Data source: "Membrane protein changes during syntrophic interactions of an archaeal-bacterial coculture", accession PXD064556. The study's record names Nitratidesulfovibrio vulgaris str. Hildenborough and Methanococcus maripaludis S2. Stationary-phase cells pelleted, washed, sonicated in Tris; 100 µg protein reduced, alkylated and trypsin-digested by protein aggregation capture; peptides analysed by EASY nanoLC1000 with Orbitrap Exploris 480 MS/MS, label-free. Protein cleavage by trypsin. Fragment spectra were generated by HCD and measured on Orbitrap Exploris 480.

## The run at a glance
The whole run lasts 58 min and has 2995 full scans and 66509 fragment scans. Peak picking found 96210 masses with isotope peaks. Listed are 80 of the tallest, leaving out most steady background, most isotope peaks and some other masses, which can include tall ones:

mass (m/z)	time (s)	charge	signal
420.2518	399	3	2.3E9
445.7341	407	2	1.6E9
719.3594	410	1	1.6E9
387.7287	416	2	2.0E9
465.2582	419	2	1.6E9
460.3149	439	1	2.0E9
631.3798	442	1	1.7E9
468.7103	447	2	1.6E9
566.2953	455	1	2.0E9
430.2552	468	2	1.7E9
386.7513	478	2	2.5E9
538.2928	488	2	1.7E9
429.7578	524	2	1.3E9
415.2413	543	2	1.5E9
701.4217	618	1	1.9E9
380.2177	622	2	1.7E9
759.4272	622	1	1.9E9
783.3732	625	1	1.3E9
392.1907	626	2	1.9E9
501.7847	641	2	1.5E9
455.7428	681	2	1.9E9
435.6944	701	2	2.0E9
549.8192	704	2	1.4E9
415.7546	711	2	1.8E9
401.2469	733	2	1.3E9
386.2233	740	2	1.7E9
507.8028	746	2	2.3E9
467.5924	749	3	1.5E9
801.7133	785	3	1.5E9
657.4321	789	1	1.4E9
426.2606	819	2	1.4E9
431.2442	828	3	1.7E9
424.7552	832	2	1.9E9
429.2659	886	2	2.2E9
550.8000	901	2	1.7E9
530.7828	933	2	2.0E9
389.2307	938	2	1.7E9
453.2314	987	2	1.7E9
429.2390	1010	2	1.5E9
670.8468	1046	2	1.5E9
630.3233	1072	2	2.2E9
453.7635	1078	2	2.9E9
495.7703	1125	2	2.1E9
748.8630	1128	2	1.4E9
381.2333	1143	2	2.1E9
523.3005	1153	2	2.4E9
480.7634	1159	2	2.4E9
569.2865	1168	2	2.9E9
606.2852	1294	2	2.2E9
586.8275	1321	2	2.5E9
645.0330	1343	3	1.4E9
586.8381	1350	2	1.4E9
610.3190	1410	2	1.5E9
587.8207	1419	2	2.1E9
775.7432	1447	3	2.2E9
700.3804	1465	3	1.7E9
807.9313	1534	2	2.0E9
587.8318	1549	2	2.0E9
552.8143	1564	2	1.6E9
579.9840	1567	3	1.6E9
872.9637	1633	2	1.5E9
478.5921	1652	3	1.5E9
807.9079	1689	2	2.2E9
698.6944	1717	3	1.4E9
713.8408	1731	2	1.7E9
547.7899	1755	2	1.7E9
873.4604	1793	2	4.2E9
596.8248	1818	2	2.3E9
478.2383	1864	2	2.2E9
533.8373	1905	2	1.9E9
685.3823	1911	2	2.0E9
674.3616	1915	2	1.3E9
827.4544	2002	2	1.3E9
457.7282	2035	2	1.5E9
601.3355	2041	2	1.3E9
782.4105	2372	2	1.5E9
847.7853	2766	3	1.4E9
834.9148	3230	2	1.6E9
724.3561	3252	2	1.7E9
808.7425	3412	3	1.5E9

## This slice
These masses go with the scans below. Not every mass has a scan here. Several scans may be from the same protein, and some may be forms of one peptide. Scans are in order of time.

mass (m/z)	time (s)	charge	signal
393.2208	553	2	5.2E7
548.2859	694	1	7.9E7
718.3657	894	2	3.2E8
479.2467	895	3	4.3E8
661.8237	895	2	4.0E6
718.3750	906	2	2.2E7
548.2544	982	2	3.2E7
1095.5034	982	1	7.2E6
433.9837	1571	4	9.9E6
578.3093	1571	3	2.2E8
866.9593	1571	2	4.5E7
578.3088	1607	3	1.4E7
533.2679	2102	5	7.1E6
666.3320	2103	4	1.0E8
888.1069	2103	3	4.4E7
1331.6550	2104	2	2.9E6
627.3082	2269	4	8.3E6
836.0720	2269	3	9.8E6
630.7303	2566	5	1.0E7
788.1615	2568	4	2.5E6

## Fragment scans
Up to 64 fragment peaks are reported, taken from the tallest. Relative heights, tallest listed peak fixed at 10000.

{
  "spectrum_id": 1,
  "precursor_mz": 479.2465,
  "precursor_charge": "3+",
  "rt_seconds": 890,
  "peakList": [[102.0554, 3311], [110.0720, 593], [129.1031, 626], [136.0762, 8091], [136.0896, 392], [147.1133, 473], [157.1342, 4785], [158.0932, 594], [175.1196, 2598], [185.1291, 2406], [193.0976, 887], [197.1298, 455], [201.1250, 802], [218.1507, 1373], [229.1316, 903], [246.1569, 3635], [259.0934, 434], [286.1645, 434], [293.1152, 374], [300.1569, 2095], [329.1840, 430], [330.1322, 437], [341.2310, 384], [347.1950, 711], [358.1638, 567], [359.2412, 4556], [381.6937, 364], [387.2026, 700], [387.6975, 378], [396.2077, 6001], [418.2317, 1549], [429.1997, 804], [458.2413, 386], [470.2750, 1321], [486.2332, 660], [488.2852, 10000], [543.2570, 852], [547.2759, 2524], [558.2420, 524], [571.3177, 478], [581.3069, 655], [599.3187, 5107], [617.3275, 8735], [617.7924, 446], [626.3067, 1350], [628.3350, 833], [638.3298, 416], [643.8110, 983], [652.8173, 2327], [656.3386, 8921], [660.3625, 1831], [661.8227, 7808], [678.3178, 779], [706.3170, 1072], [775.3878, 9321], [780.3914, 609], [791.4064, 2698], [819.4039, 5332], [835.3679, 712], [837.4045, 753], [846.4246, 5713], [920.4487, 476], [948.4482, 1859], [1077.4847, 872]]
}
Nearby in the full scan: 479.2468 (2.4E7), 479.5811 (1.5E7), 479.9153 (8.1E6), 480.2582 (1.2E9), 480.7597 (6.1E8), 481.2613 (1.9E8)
Peptide: IAREEGYEEIAR (0.99)
Ions assigned: immonium E 102.0554, immonium Y 136.0762, a2 157.1342, y1-NH3 158.0932, y1 175.1196, b2 185.1291, y2-NH3 229.1316, y2 246.1569, int. EE 259.0934, int. YE 293.1152, b3 341.2310, y3 359.2412, y6-H2O++ 381.6937, b4 470.2750, int. AREE 486.2332, y4 488.2852, a5 571.3177, b5-H2O 581.3069, b5 599.3187, y5 617.3275, y10-NH3++ 617.7924, y10++ 626.3067, b6-H2O 638.3298, y11-H2O++ 652.8173, b6 656.3386, y11++ 661.8227, y6 780.3914, a7 791.4064, b7 819.4039, a8 920.4487, b8 948.4482, b9 1077.4847

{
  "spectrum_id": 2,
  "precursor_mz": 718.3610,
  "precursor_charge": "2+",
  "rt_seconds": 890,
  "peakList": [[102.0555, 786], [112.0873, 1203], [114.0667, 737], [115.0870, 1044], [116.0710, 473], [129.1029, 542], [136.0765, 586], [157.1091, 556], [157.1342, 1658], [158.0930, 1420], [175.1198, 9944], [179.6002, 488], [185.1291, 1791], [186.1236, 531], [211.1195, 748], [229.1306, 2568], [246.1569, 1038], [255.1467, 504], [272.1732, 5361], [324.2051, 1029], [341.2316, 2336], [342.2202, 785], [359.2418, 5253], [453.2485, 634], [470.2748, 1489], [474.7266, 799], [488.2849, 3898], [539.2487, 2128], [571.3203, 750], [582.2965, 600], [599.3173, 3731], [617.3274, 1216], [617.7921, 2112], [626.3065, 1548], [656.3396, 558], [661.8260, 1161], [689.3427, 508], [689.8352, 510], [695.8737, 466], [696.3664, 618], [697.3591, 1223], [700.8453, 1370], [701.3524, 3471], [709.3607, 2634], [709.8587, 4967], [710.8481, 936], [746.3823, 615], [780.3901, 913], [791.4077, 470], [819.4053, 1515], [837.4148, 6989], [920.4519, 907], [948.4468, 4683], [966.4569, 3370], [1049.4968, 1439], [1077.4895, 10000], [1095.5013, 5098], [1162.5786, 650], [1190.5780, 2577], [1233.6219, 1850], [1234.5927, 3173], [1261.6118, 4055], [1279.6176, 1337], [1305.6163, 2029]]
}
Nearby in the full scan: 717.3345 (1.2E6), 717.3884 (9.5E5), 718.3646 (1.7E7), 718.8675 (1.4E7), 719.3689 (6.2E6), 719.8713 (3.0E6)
The same neutral mass as scan 1, in a different charge state and at about the same time. Shared peaks include scan 1's y1, y2, y3, y4, y5, y6, y10++ and y11++.
Peptide: IAREEGYEEIAR (0.90)
Ions assigned: immonium E 102.0555, immonium R-NH3 112.0873, immonium Y 136.0765, y1-H2O 157.1091, a2 157.1342, y1-NH3 158.0930, y1 175.1198, b2 185.1291, y2-NH3 229.1306, y2 246.1569, b3-NH3 324.2051, b3 341.2316, y3 359.2418, b4-NH3 453.2485, b4 470.2748, b8++ 474.7266, y4 488.2849, b9++ 539.2487, a5 571.3203, b5-NH3 582.2965, b5 599.3173, y5 617.3274, y10-NH3++ 617.7921, y10++ 626.3065, b6 656.3396, y11++ 661.8260, p-H2O++ 709.3607, p-NH3++ 709.8587, y6 780.3901, a7 791.4077, b7 819.4053, y7 837.4148, a8 920.4519, b8 948.4468, y8 966.4569, a9 1049.4968, b9 1077.4895, y9 1095.5013, a10 1162.5786, b10 1190.5780, a11 1233.6219, b11 1261.6118, y11-NH3 1305.6163

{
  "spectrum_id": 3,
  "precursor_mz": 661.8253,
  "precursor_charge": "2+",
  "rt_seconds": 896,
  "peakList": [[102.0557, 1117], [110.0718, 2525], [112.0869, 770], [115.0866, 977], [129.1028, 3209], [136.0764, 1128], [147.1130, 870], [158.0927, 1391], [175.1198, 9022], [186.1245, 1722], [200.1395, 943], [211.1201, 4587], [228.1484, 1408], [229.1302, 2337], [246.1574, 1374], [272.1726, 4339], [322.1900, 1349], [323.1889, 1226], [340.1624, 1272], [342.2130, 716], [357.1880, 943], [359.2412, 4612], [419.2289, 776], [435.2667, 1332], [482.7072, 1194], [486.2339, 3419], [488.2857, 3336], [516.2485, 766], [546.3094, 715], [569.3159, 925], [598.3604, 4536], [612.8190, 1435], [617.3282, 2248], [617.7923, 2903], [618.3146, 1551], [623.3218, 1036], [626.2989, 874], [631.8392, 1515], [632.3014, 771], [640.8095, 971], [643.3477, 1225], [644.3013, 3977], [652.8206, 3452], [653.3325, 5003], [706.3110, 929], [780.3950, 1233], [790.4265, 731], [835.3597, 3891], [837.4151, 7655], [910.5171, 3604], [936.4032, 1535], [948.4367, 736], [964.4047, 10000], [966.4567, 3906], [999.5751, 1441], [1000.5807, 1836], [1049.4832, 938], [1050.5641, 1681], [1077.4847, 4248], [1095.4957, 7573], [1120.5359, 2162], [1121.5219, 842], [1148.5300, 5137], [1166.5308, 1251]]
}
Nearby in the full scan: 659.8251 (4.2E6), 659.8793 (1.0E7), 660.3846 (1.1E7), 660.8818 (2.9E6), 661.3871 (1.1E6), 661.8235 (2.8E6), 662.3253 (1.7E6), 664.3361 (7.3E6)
Relative to scan 2, the neutral mass is about 113.07 Da lighter. The two peak together, so the shorter may have broken off the longer in the ion source. The peaks in common include that scan's y3, y4, y5, y6, y7, y8, y9 and y10++. Shifted by that mass, divided by the ion's charge: scan 2's b5 to 486.2339 (b4 here), b8 to 835.3597 (b7 here), b9 to 964.4047 (b8 here), b9++ to 482.7072 (b8++ here), b10 to 1077.4847 (b9 here).
Peptide: AREEGYEEIAR (0.99)
Ions assigned: immonium E 102.0557, immonium R-NH3 112.0869, immonium Y 136.0764, y1-NH3 158.0927, y1 175.1198, b2-NH3 211.1201, b2 228.1484, y2-NH3 229.1302, y2 246.1574, b3-NH3 340.1624, y3-NH3 342.2130, b3 357.1880, y3 359.2412, b8++ 482.7072, b4 486.2339, y4 488.2857, y5 617.3282, y10-NH3++ 617.7923, y10++ 626.2989, p-H2O++ 652.8206, b6 706.3110, y6 780.3950, b7 835.3597, y7 837.4151, y8-H2O 948.4367, b8 964.4047, y8 966.4567, b9 1077.4847, y9 1095.4957, a10 1120.5359, b10 1148.5300

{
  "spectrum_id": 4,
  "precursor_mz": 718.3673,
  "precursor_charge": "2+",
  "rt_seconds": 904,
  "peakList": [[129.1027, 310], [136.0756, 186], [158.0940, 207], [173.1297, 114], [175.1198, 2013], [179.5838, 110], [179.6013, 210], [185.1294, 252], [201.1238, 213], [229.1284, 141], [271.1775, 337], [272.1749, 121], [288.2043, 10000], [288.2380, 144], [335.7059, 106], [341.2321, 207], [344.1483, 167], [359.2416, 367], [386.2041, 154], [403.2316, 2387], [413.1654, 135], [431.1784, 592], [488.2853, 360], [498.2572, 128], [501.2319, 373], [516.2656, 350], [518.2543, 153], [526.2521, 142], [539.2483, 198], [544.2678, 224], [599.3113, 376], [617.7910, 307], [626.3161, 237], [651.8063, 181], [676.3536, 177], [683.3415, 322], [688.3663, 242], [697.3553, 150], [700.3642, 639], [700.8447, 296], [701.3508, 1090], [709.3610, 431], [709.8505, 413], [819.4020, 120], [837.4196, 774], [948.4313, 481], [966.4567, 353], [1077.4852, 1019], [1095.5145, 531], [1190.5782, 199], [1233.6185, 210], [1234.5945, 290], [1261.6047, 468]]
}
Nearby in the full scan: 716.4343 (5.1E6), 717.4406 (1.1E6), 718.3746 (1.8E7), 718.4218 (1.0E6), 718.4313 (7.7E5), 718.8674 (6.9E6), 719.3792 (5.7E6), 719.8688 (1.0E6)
The same neutral mass as scan 1, at another charge and at about the same time. The peaks in common include scan 1's b3, b5, b7, b8, b9, y1, y3 and y4.
Peptide: IAREEGYEEIAR (0.99)
Ions assigned: immonium Y 136.0756, y1-NH3 158.0940, y1 175.1198, b2 185.1294, y2-NH3 229.1284, b3 341.2321, y3 359.2416, y4 488.2853, b9++ 539.2483, b5 599.3113, y10-NH3++ 617.7910, p-H2O++ 709.3610, p-NH3++ 709.8505, b7 819.4020, y7 837.4196, b8 948.4313, y8 966.4567, b9 1077.4852, y9 1095.5145, b10 1190.5782, a11 1233.6185, y10-NH3 1234.5945, b11 1261.6047

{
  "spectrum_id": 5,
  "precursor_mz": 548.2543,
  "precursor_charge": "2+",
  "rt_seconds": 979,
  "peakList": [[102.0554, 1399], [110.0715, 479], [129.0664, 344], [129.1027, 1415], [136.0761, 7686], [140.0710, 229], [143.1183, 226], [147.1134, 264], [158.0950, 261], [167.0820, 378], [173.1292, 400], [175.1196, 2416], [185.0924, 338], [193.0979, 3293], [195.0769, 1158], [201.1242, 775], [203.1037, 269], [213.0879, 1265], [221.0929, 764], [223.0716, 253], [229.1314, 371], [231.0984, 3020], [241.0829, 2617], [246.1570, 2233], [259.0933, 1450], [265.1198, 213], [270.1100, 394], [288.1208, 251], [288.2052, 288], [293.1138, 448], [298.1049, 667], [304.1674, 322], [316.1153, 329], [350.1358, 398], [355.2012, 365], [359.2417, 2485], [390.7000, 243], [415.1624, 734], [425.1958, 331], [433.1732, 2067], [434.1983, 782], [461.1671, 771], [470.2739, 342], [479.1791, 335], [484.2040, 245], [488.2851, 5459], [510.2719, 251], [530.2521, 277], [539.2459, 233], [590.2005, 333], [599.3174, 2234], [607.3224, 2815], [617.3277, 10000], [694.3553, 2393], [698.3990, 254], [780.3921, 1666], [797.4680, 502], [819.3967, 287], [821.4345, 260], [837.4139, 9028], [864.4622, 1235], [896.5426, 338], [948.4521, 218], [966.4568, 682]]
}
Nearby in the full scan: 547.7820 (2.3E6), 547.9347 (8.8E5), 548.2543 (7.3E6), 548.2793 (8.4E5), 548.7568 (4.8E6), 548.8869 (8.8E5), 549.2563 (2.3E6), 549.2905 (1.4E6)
Relative to scan 3, this peptide measures about 227.14 Da lighter. Recurring here: that scan's y1, y2, y3, y4, y5, y6, y7 and y8. Moved by the same mass: scan 3's b4 to 259.0933 (b2 here), b6 to 479.1791 (b4 here).
Peptide: EEGYEEIAR (0.99)
Ions assigned: a1 102.0554, immonium Y 136.0761, y1-NH3 158.0950, y1 175.1196, int. GY-CO 193.0979, int. GY 221.0929, y2-NH3 229.1314, a2 231.0984, b2-H2O 241.0829, y2 246.1570, b2 259.0933, int. YE-CO 265.1198, a3 288.1208, int. YE 293.1138, b3-H2O 298.1049, b3 316.1153, int. EGY 350.1358, y3 359.2417, y6++ 390.7000, b4-H2O 461.1671, y4-H2O 470.2739, b4 479.1791, y4 488.2851, p-H2O++ 539.2459, y5-H2O 599.3174, y5 617.3277, y6 780.3921, y7-H2O 819.3967, y7 837.4139, y8-H2O 948.4521, y8 966.4568

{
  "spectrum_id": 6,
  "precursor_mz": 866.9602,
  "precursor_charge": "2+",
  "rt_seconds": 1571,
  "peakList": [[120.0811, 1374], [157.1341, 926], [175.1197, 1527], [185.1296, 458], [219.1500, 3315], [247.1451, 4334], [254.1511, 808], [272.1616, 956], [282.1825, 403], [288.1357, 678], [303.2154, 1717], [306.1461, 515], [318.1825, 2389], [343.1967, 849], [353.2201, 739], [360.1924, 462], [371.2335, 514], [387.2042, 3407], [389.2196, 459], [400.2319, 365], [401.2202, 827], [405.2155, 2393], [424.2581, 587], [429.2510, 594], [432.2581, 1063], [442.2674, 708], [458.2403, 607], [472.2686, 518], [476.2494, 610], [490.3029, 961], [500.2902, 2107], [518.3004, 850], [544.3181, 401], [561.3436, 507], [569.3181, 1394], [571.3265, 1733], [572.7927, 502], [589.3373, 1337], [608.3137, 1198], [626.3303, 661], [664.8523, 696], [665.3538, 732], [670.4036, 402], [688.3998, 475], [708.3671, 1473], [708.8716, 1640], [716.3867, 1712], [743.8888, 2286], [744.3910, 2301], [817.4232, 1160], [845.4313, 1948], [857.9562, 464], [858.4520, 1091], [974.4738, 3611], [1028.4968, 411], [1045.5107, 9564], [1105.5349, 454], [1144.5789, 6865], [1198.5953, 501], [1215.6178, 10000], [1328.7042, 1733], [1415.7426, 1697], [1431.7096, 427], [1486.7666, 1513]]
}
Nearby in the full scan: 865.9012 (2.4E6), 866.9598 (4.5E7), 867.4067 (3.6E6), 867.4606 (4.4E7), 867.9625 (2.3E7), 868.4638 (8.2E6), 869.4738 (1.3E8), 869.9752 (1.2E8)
Peptide: VFASIAVAEEFHEKR (0.99)
Ions assigned: immonium F 120.0811, int. IA-CO 157.1341, y1 175.1197, int. IA 185.1296, a2 219.1500, b2 247.1451, int. ASI-H2O 254.1511, int. ASI 272.1616, int. FAS-H2O 288.1357, y2 303.2154, int. FAS 306.1461, b3 318.1825, int. ASIA 343.1967, int. SIAV 371.2335, b4-H2O 387.2042, b4 405.2155, y3 432.2581, a5 490.3029, b5-H2O 500.2902, b5 518.3004, a6 561.3436, y4 569.3181, b6-H2O 571.3265, y9++ 572.7927, b6 589.3373, y10++ 608.3137, y11++ 664.8523, y11++ M+1 665.3538, b7 688.3998, y12++ 708.3671, y12++ M+1 708.8716, y5 716.3867, y13++ 743.8888, y13++ M+1 744.3910, y14++ 817.4232, y6 845.4313, p-H2O++ 857.9562, p-NH3++ 858.4520, y7 974.4738, y8 1045.5107, y9 1144.5789, y10-NH3 1198.5953, y10 1215.6178, y11 1328.7042, y12 1415.7426, y13 1486.7666

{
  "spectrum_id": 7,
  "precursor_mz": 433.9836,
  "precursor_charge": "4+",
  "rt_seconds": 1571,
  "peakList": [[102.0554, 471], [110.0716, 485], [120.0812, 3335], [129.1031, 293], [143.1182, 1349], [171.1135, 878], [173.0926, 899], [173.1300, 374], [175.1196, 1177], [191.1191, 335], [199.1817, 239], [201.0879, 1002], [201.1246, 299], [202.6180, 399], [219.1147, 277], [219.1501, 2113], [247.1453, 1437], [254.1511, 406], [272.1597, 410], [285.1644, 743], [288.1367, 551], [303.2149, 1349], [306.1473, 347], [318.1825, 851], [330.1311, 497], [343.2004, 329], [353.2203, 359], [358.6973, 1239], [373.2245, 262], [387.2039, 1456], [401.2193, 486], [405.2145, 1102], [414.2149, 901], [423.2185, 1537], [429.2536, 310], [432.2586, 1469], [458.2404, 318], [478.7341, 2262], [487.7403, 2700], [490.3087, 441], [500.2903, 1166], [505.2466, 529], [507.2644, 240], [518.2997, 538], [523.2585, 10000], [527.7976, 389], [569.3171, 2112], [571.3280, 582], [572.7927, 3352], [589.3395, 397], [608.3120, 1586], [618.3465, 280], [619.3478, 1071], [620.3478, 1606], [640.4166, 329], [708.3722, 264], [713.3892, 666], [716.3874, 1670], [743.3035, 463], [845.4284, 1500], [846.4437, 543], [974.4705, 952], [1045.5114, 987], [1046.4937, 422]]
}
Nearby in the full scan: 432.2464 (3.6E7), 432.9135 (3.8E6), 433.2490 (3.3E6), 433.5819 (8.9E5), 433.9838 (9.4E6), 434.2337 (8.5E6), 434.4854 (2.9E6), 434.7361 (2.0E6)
The same neutral mass as scan 6, at another charge and at about the same time. The peaks in common include that scan's y4, y5, y6, y7, y8, y9++, y10++ and y12++.
Peptide: VFASIAVAEEFHEKR (0.99)
Ions assigned: immonium E 102.0554, immonium H 110.0716, immonium F 120.0812, int. AV-CO 143.1182, int. AV 171.1135, int. AE-CO 173.0926, int. SI-CO 173.1300, y1 175.1196, int. FA-CO 191.1191, int. AE 201.0879, int. SI 201.1246, int. FA 219.1147, a2 219.1501, b2 247.1453, int. ASI-H2O 254.1511, int. ASI 272.1597, y4++ 285.1644, int. FAS-H2O 288.1367, y2 303.2149, int. FAS 306.1473, b3 318.1825, int. AEE 330.1311, int. ASIA 343.2004, y5++ 358.6973, b4-H2O 387.2039, b4 405.2145, y6-H2O++ 414.2149, y6++ 423.2185, y3 432.2586, y7-H2O++ 478.7341, y7++ 487.7403, b5-H2O 500.2903, b5 518.2997, y8++ 523.2585, y4 569.3171, b6-H2O 571.3280, y9++ 572.7927, b6 589.3395, y10++ 608.3120, y12++ 708.3722, y5 716.3874, y6 845.4284, y7 974.4705, y8 1045.5114

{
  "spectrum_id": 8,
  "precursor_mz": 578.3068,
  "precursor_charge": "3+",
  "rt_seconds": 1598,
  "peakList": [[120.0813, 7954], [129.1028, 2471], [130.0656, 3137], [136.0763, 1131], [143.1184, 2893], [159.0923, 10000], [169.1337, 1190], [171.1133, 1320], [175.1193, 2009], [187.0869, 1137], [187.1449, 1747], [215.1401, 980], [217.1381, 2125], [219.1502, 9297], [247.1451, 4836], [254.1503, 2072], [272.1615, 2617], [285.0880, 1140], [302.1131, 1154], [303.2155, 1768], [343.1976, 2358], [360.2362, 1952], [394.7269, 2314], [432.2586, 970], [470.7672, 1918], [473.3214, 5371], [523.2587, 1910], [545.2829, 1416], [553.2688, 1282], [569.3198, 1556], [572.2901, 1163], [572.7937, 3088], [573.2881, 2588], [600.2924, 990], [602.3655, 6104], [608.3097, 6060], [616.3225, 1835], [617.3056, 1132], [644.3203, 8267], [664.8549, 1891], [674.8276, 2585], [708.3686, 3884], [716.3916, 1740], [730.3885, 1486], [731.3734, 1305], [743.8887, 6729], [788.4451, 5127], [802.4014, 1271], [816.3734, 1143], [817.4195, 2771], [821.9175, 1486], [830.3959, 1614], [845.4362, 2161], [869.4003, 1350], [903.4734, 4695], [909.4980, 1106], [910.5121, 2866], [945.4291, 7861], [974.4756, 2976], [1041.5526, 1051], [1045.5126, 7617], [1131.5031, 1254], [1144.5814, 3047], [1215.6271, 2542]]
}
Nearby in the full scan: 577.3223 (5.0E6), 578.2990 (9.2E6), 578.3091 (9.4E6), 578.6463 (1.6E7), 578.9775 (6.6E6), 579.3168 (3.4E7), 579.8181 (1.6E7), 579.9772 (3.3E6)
The same neutral mass as scan 7, in a different charge state and at about the same time. The peaks in common include scan 7's y5, y6, y7, y8, y8++, y9++, y10++ and y12++.
Peptide: VFASIAVAEEFHEKR (0.99)
Ions assigned: immonium F 120.0813, int. AV-CO 143.1184, int. AV 171.1133, y1 175.1193, a2 219.1502, b2 247.1451, int. ASI-H2O 254.1503, int. ASI 272.1615, y2 303.2155, int. ASIA 343.1976, y3 432.2586, y8++ 523.2587, y14+++ 545.2829, y4 569.3198, y9++ 572.7937, y10++ 608.3097, y11++ 664.8549, y12++ 708.3686, y5 716.3916, y13++ 743.8887, y14++ 817.4195, y6 845.4362, y7 974.4756, y8 1045.5126, y9 1144.5814, y10 1215.6271
Likely also present: MRSPTAWDWELGRK, 3+, precursor 578.30. Ions: y3 360.2362, y4 473.3214, b5 573.2881, y5 602.3655, b6 644.3203, y6 788.4451, b7 830.3959, y7 903.4734, b8 945.4291, b9 1131.5031

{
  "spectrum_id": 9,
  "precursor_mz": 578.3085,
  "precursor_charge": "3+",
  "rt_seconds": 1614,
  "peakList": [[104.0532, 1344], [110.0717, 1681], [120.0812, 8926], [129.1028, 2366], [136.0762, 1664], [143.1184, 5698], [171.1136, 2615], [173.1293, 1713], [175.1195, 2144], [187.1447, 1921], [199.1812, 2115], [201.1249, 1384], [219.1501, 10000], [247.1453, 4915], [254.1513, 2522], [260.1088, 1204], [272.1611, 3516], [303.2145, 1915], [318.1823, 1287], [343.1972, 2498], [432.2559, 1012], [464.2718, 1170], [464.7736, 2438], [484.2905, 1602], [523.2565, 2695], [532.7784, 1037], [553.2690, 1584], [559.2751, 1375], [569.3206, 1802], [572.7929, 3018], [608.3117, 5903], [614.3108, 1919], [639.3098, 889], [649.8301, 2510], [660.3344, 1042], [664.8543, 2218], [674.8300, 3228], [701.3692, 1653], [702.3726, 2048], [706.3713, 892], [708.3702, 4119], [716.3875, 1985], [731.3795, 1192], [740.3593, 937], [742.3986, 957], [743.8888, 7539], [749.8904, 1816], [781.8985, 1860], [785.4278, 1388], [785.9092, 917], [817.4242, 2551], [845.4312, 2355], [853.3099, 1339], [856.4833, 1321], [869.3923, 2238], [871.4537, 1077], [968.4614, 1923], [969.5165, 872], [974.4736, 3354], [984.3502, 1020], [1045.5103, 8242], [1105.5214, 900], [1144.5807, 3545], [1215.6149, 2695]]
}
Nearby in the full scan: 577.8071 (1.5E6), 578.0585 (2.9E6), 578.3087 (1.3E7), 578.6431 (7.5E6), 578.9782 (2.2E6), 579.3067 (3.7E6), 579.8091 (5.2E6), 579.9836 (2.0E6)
The same neutral mass as scan 7, at another charge. The peaks in common include scan 7's y5, y6, y7, y8, y8++, y9++, y10++ and y12++.
Peptide: VFASIAVAEEFHEKR (0.99)
Ions assigned: immonium H 110.0717, immonium F 120.0812, int. AV-CO 143.1184, int. AV 171.1136, int. SI-CO 173.1293, y1 175.1195, int. SI 201.1249, a2 219.1501, b2 247.1453, int. ASI-H2O 254.1513, int. ASI 272.1611, y2 303.2145, b3 318.1823, int. ASIA 343.1972, y3 432.2559, y8++ 523.2565, y4 569.3206, y9++ 572.7929, y10++ 608.3117, y11++ 664.8543, y12++ 708.3702, y5 716.3875, y13++ 743.8888, y14++ 817.4242, y6 845.4312, y7 974.4736, y8 1045.5103, y9 1144.5807, y10 1215.6149

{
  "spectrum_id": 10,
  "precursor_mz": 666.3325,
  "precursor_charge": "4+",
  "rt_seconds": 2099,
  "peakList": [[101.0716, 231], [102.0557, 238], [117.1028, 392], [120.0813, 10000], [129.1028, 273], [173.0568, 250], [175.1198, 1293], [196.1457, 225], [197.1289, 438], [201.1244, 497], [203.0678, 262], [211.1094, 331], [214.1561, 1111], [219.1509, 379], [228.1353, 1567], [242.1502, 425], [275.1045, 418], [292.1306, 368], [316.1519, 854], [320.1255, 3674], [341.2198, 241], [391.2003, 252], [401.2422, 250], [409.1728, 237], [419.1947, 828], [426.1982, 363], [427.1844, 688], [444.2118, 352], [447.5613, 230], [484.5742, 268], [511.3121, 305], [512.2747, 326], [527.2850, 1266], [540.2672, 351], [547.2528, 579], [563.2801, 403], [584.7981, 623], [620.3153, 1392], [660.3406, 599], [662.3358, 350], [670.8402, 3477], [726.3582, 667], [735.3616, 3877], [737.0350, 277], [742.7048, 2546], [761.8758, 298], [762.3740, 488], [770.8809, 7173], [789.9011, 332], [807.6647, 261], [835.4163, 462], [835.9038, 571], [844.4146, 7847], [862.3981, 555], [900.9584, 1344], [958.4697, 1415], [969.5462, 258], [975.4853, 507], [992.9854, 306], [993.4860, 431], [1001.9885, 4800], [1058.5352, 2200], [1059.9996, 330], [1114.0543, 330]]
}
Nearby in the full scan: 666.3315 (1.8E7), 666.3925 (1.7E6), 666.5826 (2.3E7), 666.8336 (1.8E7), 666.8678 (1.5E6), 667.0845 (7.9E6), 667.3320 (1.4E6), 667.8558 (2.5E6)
Peptide: DGFVQISDIFAETADQEREHAKR (0.99)
Ions assigned: immonium Q 101.0716, immonium E 102.0557, immonium F 120.0813, b2 173.0568, y1 175.1198, int. IS 201.1244, int. SD 203.0678, int. QI-CO 214.1561, int. VQ 228.1353, int. QI 242.1502, a3 292.1306, int. ISD 316.1519, b3 320.1255, int. VQI 341.2198, a4 391.2003, b4 419.1947, int. QISD 444.2118, y11+++ 447.5613, y4 511.3121, y8++ 527.2850, b5 547.2528, y14+++ 563.2801, y9++ 584.7981, y10++ 620.3153, b6 660.3406, y11++ 670.8402, y12-H2O++ 726.3582, y12++ 735.3616, y13-H2O++ 761.8758, y13-NH3++ 762.3740, y13++ 770.8809, y14-H2O++ 835.4163, y14-NH3++ 835.9038, y14++ 844.4146, b8 862.3981, y15++ 900.9584, y16++ 958.4697, b9 975.4853, y17-H2O++ 992.9854, y17-H2O++ M+1 993.4860, y17++ 1001.9885, y18++ 1058.5352, y19-NH3++ 1114.0543

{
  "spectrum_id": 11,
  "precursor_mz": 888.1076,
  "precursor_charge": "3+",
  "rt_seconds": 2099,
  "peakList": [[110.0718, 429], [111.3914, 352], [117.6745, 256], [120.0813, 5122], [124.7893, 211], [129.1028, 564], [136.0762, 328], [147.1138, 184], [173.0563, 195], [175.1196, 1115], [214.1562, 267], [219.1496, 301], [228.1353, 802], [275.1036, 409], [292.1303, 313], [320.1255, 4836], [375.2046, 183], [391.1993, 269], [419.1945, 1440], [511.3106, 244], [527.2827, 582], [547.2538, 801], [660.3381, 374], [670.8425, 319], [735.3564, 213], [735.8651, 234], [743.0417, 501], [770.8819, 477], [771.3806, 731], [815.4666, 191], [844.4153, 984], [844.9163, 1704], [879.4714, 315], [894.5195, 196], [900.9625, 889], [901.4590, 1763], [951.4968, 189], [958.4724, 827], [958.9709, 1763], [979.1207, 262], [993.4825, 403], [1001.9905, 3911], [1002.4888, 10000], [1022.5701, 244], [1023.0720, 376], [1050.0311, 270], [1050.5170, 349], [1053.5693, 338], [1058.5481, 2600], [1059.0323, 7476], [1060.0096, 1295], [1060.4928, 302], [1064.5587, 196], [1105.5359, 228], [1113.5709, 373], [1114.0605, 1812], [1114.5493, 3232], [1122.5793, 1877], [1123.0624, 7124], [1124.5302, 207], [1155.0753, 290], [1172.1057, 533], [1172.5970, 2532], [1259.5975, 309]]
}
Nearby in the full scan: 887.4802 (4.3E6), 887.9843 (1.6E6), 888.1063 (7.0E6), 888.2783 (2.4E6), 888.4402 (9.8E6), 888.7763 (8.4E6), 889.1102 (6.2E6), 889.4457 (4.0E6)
Same neutral mass as scan 10, at another charge and at about the same time. The peaks in common include that scan's y8++, y11++, y12++, y13++, y14++, y15++, y16++ and y17++.
Peptide: DGFVQISDIFAETADQEREHAKR (0.99)
Ions assigned: immonium H 110.0718, immonium F 120.0813, b2 173.0563, y1 175.1196, a3 292.1303, b3 320.1255, int. FVQ 375.2046, a4 391.1993, b4 419.1945, y4 511.3106, y8++ 527.2827, b5 547.2538, b6 660.3381, y11++ 670.8425, y12++ 735.3564, y13++ 770.8819, y13++ M+1 771.3806, y14++ 844.4153, y14++ M+1 844.9163, y15++ 900.9625, y15++ M+1 901.4590, y16++ 958.4724, y16++ M+1 958.9709, y17-NH3++ 993.4825, y17++ 1001.9905, y8 1053.5693, b10-NH3 1105.5359, y20++ 1172.1057

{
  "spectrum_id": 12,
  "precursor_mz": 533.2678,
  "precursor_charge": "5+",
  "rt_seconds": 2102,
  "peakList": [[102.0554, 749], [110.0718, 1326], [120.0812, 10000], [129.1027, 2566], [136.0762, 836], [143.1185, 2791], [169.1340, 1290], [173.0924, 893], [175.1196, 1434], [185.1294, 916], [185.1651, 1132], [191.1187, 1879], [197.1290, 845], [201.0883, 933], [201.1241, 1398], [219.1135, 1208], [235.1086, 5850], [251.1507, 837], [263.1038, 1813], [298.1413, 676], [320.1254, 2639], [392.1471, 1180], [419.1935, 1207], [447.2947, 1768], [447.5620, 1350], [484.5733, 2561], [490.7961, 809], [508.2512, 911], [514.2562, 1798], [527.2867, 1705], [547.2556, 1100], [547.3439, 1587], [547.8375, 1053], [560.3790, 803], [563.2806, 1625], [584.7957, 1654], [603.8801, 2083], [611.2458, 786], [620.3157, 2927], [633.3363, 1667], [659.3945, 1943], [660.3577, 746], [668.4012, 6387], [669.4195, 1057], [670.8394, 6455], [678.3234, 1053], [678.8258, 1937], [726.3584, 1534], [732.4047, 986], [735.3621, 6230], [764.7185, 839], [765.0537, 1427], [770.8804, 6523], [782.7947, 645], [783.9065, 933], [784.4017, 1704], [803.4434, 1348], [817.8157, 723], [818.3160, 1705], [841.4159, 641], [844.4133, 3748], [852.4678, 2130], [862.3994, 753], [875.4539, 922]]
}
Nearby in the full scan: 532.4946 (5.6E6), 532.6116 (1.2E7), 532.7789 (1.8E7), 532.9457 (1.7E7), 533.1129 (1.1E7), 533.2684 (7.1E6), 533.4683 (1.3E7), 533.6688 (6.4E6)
The same neutral mass as scan 11, in a different charge state and at about the same time. The peaks in common include that scan's b4, b5, y1, y8++, y11++, y12++, y13++ and y14++.
Peptide: DGFVQISDIFAETADQEREHAKR (0.99)
Ions assigned: immonium E 102.0554, immonium H 110.0718, immonium F 120.0812, int. TA 173.0924, y1 175.1196, int. FA-CO 191.1187, int. AE 201.0883, int. IS 201.1241, int. FA 219.1135, b3 320.1254, b4 419.1935, y11+++ 447.5620, y13+++ 514.2562, y8++ 527.2867, b5 547.2556, y14+++ 563.2806, y9++ 584.7957, y10++ 620.3157, y11++ 670.8394, y12-H2O++ 726.3584, y12++ 735.3621, y13++ 770.8804, y14++ 844.4133, b8 862.3994
Likely also present: DFEILKEYLTAKK, 3+, precursor 533.30. Ions: b2 263.1038, b3 392.1471, y4 447.2947, y5 560.3790, b7 875.4539

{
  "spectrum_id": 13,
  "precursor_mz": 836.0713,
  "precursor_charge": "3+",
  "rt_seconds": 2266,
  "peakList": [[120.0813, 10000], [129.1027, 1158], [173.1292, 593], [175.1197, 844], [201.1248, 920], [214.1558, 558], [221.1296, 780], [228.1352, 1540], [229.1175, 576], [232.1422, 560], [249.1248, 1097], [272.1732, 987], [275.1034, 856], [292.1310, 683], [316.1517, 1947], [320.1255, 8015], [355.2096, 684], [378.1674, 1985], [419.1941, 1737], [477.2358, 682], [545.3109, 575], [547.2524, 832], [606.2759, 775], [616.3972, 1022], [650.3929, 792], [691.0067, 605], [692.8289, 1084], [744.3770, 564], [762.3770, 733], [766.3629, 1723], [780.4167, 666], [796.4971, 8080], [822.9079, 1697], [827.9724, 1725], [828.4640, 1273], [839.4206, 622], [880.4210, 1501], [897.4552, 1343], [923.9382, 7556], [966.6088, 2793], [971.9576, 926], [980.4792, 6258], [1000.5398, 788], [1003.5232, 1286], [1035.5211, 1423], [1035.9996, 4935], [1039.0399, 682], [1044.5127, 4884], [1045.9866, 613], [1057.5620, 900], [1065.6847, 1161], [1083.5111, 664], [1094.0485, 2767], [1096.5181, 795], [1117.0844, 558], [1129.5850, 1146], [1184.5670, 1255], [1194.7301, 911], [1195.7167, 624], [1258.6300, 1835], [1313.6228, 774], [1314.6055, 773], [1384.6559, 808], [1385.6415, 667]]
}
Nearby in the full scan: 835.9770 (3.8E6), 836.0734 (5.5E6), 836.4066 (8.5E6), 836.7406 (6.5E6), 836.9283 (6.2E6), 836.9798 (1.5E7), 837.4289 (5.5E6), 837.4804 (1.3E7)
Against scan 10, the neutral mass is about 156.11 Da lighter. The peaks in common include that scan's b3, b4 and b5. Shifted by that mass, divided by the ion's charge: scan 10's y4 to 355.2096 (y3 here), y13++ to 692.8289 (y12++ here), y14++ to 766.3629 (y13++ here), y15++ to 822.9079 (y14++ here), y16++ to 880.4210 (y15++ here).
Peptide: DGFVQISDIFAETADQEREHAK (0.99)
Ions assigned: immonium F 120.0813, y1-H2O 129.1027, y2-NH3 201.1248, int. VQ 228.1352, int. DI 229.1175, a3 292.1310, int. ISD 316.1517, b3 320.1255, y3 355.2096, b4 419.1941, b5 547.2524, y12++ 692.8289, y13++ 766.3629, y14++ 822.9079, y15++ 880.4210, y7 897.4552, y16++ 923.9382, y17-NH3++ 971.9576, y17++ 980.4792, y18-NH3++ 1035.9996, y18++ 1044.5127, y9 1083.5111, y19++ 1094.0485, y10 1184.5670, y11 1313.6228, y12 1384.6559
Likely also present: TFEVEVGIPPASALIK, 2+, precursor 835.98. Ions: b2 249.1248, b3 378.1674, b4 477.2358, b5 606.2759, y8 796.4971, y10 966.6088

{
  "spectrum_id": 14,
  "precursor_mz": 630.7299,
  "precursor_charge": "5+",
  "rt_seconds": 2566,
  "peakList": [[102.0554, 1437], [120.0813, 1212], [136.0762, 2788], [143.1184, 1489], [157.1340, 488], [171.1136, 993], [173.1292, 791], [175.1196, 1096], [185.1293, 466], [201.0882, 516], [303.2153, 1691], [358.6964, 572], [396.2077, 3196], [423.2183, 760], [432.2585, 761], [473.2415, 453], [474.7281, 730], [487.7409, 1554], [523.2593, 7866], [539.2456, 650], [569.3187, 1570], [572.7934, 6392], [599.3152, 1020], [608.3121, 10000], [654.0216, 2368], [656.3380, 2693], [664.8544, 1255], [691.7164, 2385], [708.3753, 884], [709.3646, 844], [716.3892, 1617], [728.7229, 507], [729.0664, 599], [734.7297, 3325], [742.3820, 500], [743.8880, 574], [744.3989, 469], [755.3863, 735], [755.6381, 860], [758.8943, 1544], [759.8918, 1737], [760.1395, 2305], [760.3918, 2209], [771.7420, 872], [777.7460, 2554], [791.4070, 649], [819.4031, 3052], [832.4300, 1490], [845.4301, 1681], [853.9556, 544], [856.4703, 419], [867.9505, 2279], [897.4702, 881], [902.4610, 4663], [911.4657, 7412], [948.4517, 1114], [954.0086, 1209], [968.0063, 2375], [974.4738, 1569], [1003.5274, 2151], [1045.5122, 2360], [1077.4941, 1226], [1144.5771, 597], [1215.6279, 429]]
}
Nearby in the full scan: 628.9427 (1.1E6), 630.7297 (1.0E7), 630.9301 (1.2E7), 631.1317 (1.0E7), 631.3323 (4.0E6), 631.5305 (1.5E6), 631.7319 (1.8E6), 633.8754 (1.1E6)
Relative to scan 6, this peptide measures about 1416.71 Da heavier. Recurring here: scan 6's y8, y9, y9++, y10, y10++, y11++, y12++ and y13++.
Peptide: IAREEGYEEIARVFASIAVAEEFHEKR (0.99)
Ions assigned: immonium E 102.0554, immonium F 120.0813, immonium Y 136.0762, int. AV-CO 143.1184, a2 157.1340, int. AV 171.1136, y1 175.1196, b2 185.1293, int. AE 201.0882, y2 303.2153, y5++ 358.6964, y6++ 423.2183, y3 432.2585, b12+++ 473.2415, b8++ 474.7281, y7++ 487.7409, y8++ 523.2593, b9++ 539.2456, y4 569.3187, y9++ 572.7934, b5 599.3152, y10++ 608.3121, y17+++ 654.0216, b6 656.3380, y11++ 664.8544, y18+++ 691.7164, y12++ 708.3753, b12++ 709.3646, y5 716.3892, y19+++ 734.7297, y13++ 743.8880, b13++ 758.8943, y20+++ 777.7460, a7 791.4070, b7 819.4031, b14++ 832.4300, y6 845.4301, b15++ 867.9505, b16-H2O++ 902.4610, b16++ 911.4657, b8 948.4517, b17++ 968.0063, y7 974.4738, b18++ 1003.5274, y8 1045.5122, b9 1077.4941, y9 1144.5771, y10 1215.6279

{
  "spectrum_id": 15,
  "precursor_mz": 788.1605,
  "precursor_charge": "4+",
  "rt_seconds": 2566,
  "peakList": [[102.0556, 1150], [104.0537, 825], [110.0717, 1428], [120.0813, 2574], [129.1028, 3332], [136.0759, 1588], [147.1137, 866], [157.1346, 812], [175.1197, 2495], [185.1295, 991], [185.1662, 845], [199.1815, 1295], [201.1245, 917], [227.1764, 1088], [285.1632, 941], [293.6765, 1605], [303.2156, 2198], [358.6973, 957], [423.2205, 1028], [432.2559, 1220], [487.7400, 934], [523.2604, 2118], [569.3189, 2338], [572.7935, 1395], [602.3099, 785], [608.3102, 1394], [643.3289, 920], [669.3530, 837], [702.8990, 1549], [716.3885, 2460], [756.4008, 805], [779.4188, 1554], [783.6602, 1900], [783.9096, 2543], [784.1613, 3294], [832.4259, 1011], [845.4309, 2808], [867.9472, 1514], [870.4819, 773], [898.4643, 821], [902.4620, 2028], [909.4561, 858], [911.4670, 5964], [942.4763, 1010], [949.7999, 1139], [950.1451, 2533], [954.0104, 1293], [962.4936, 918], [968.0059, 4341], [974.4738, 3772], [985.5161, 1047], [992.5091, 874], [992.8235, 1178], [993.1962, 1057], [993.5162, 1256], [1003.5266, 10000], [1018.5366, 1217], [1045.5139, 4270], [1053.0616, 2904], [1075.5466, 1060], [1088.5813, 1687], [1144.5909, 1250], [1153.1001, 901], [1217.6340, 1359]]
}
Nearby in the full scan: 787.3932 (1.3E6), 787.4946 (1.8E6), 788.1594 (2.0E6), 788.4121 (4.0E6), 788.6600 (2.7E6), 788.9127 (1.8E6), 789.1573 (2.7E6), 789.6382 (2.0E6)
The same neutral mass as scan 14, at another charge and at about the same time. The peaks in common include scan 14's y6++, y7, y7++, y8, y8++, y9, y9++ and y10++.
Peptide: IAREEGYEEIARVFASIAVAEEFHEKR (0.99)
Ions assigned: immonium E 102.0556, immonium H 110.0717, immonium F 120.0813, immonium Y 136.0759, a2 157.1346, y1 175.1197, b2 185.1295, int. SI 201.1245, y4++ 285.1632, y2 303.2156, y5++ 358.6973, y6++ 423.2205, y3 432.2559, y7++ 487.7400, y8++ 523.2604, y4 569.3189, y9++ 572.7935, y10++ 608.3102, b18+++ 669.3530, y5 716.3885, p-H2O++++ 783.6602, p-NH3++++ 783.9096, p-NH3++++ M+1 784.1613, b14++ 832.4259, y6 845.4309, b15++ 867.9472, b16-H2O++ 902.4620, b16++ 911.4670, b25+++ 949.7999, b17++ 968.0059, y7 974.4738, b26+++ 992.5091, b18++ 1003.5266, y8 1045.5139, b19++ 1053.0616, b20++ 1088.5813, y9 1144.5909, b21++ 1153.1001, b22++ 1217.6340

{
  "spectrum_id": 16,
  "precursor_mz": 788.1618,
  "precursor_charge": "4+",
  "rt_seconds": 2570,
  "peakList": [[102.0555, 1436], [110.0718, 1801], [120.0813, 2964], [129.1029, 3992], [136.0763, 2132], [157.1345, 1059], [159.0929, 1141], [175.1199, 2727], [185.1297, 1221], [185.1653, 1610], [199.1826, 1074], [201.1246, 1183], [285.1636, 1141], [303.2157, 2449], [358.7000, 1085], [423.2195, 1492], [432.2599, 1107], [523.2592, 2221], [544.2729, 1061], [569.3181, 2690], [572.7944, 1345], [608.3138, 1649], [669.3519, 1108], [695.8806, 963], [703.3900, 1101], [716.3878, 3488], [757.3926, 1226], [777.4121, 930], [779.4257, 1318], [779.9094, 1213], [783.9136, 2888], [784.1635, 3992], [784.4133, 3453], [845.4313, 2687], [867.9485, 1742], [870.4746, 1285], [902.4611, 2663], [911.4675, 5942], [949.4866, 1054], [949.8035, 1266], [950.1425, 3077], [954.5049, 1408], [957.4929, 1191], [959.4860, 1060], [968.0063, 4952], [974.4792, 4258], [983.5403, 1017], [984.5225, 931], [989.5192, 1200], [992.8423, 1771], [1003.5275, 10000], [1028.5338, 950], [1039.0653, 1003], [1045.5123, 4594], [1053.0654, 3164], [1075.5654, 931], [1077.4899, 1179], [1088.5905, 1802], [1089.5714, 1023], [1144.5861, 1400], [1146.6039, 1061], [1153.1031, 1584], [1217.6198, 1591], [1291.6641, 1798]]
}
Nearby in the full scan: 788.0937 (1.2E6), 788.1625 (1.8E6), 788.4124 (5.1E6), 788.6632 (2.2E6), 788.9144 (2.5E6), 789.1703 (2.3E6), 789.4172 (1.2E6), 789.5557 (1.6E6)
Same neutral mass as scan 14, at another charge and at about the same time. Recurring here: that scan's y6, y6++, y7, y8, y8++, y9, y9++ and y10++.
Peptide: IAREEGYEEIARVFASIAVAEEFHEKR (0.99)
Ions assigned: immonium E 102.0555, immonium H 110.0718, immonium F 120.0813, immonium Y 136.0763, a2 157.1345, y1 175.1199, b2 185.1297, int. SI 201.1246, y4++ 285.1636, y2 303.2157, y5++ 358.7000, y6++ 423.2195, y3 432.2599, y8++ 523.2592, y4 569.3181, y9++ 572.7944, y10++ 608.3138, b18+++ 669.3519, y5 716.3878, y6 845.4313, b15++ 867.9485, b16-H2O++ 902.4611, b16++ 911.4675, b25+++ 949.8035, b25+++ M+1 950.1425, b17-NH3++ 959.4860, b17++ 968.0063, y7 974.4792, b18++ 1003.5275, y8 1045.5123, b19++ 1053.0654, b9 1077.4899, y9 1144.5861, b21++ 1153.1031, b22++ 1217.6198

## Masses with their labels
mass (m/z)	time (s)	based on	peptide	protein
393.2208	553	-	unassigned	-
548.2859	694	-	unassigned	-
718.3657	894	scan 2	IAREEGYEEIAR	rbr
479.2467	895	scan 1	IAREEGYEEIAR	rbr
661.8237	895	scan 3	AREEGYEEIAR	rbr
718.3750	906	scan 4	IAREEGYEEIAR	rbr
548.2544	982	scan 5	EEGYEEIAR	rbr
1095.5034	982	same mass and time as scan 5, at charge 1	EEGYEEIAR	rbr
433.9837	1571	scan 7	VFASIAVAEEFHEKR	rbr
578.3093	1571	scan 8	VFASIAVAEEFHEKR	rbr
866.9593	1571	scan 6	VFASIAVAEEFHEKR	rbr
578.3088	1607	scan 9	VFASIAVAEEFHEKR	rbr
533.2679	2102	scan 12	DGFVQISDIFAETADQEREHAKR	rbr
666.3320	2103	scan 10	DGFVQISDIFAETADQEREHAKR	rbr
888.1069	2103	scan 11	DGFVQISDIFAETADQEREHAKR	rbr
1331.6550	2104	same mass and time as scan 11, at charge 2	DGFVQISDIFAETADQEREHAKR	rbr
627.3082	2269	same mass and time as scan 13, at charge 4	DGFVQISDIFAETADQEREHAK	rbr
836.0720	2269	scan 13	DGFVQISDIFAETADQEREHAK	rbr
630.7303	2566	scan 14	IAREEGYEEIARVFASIAVAEEFHEKR	rbr
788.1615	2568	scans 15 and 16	IAREEGYEEIARVFASIAVAEEFHEKR	rbr

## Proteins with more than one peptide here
- Scans 1, 2, 3, 4, 5, 6, 7, 8, 9, 10, 11, 12, 13, 14, 15 and 16: 7 peptides of Rubrerythrin (rbr, P24931, Nitratidesulfovibrio vulgaris). These scans cover residues 37-59 and 108-134 of its 191 residues.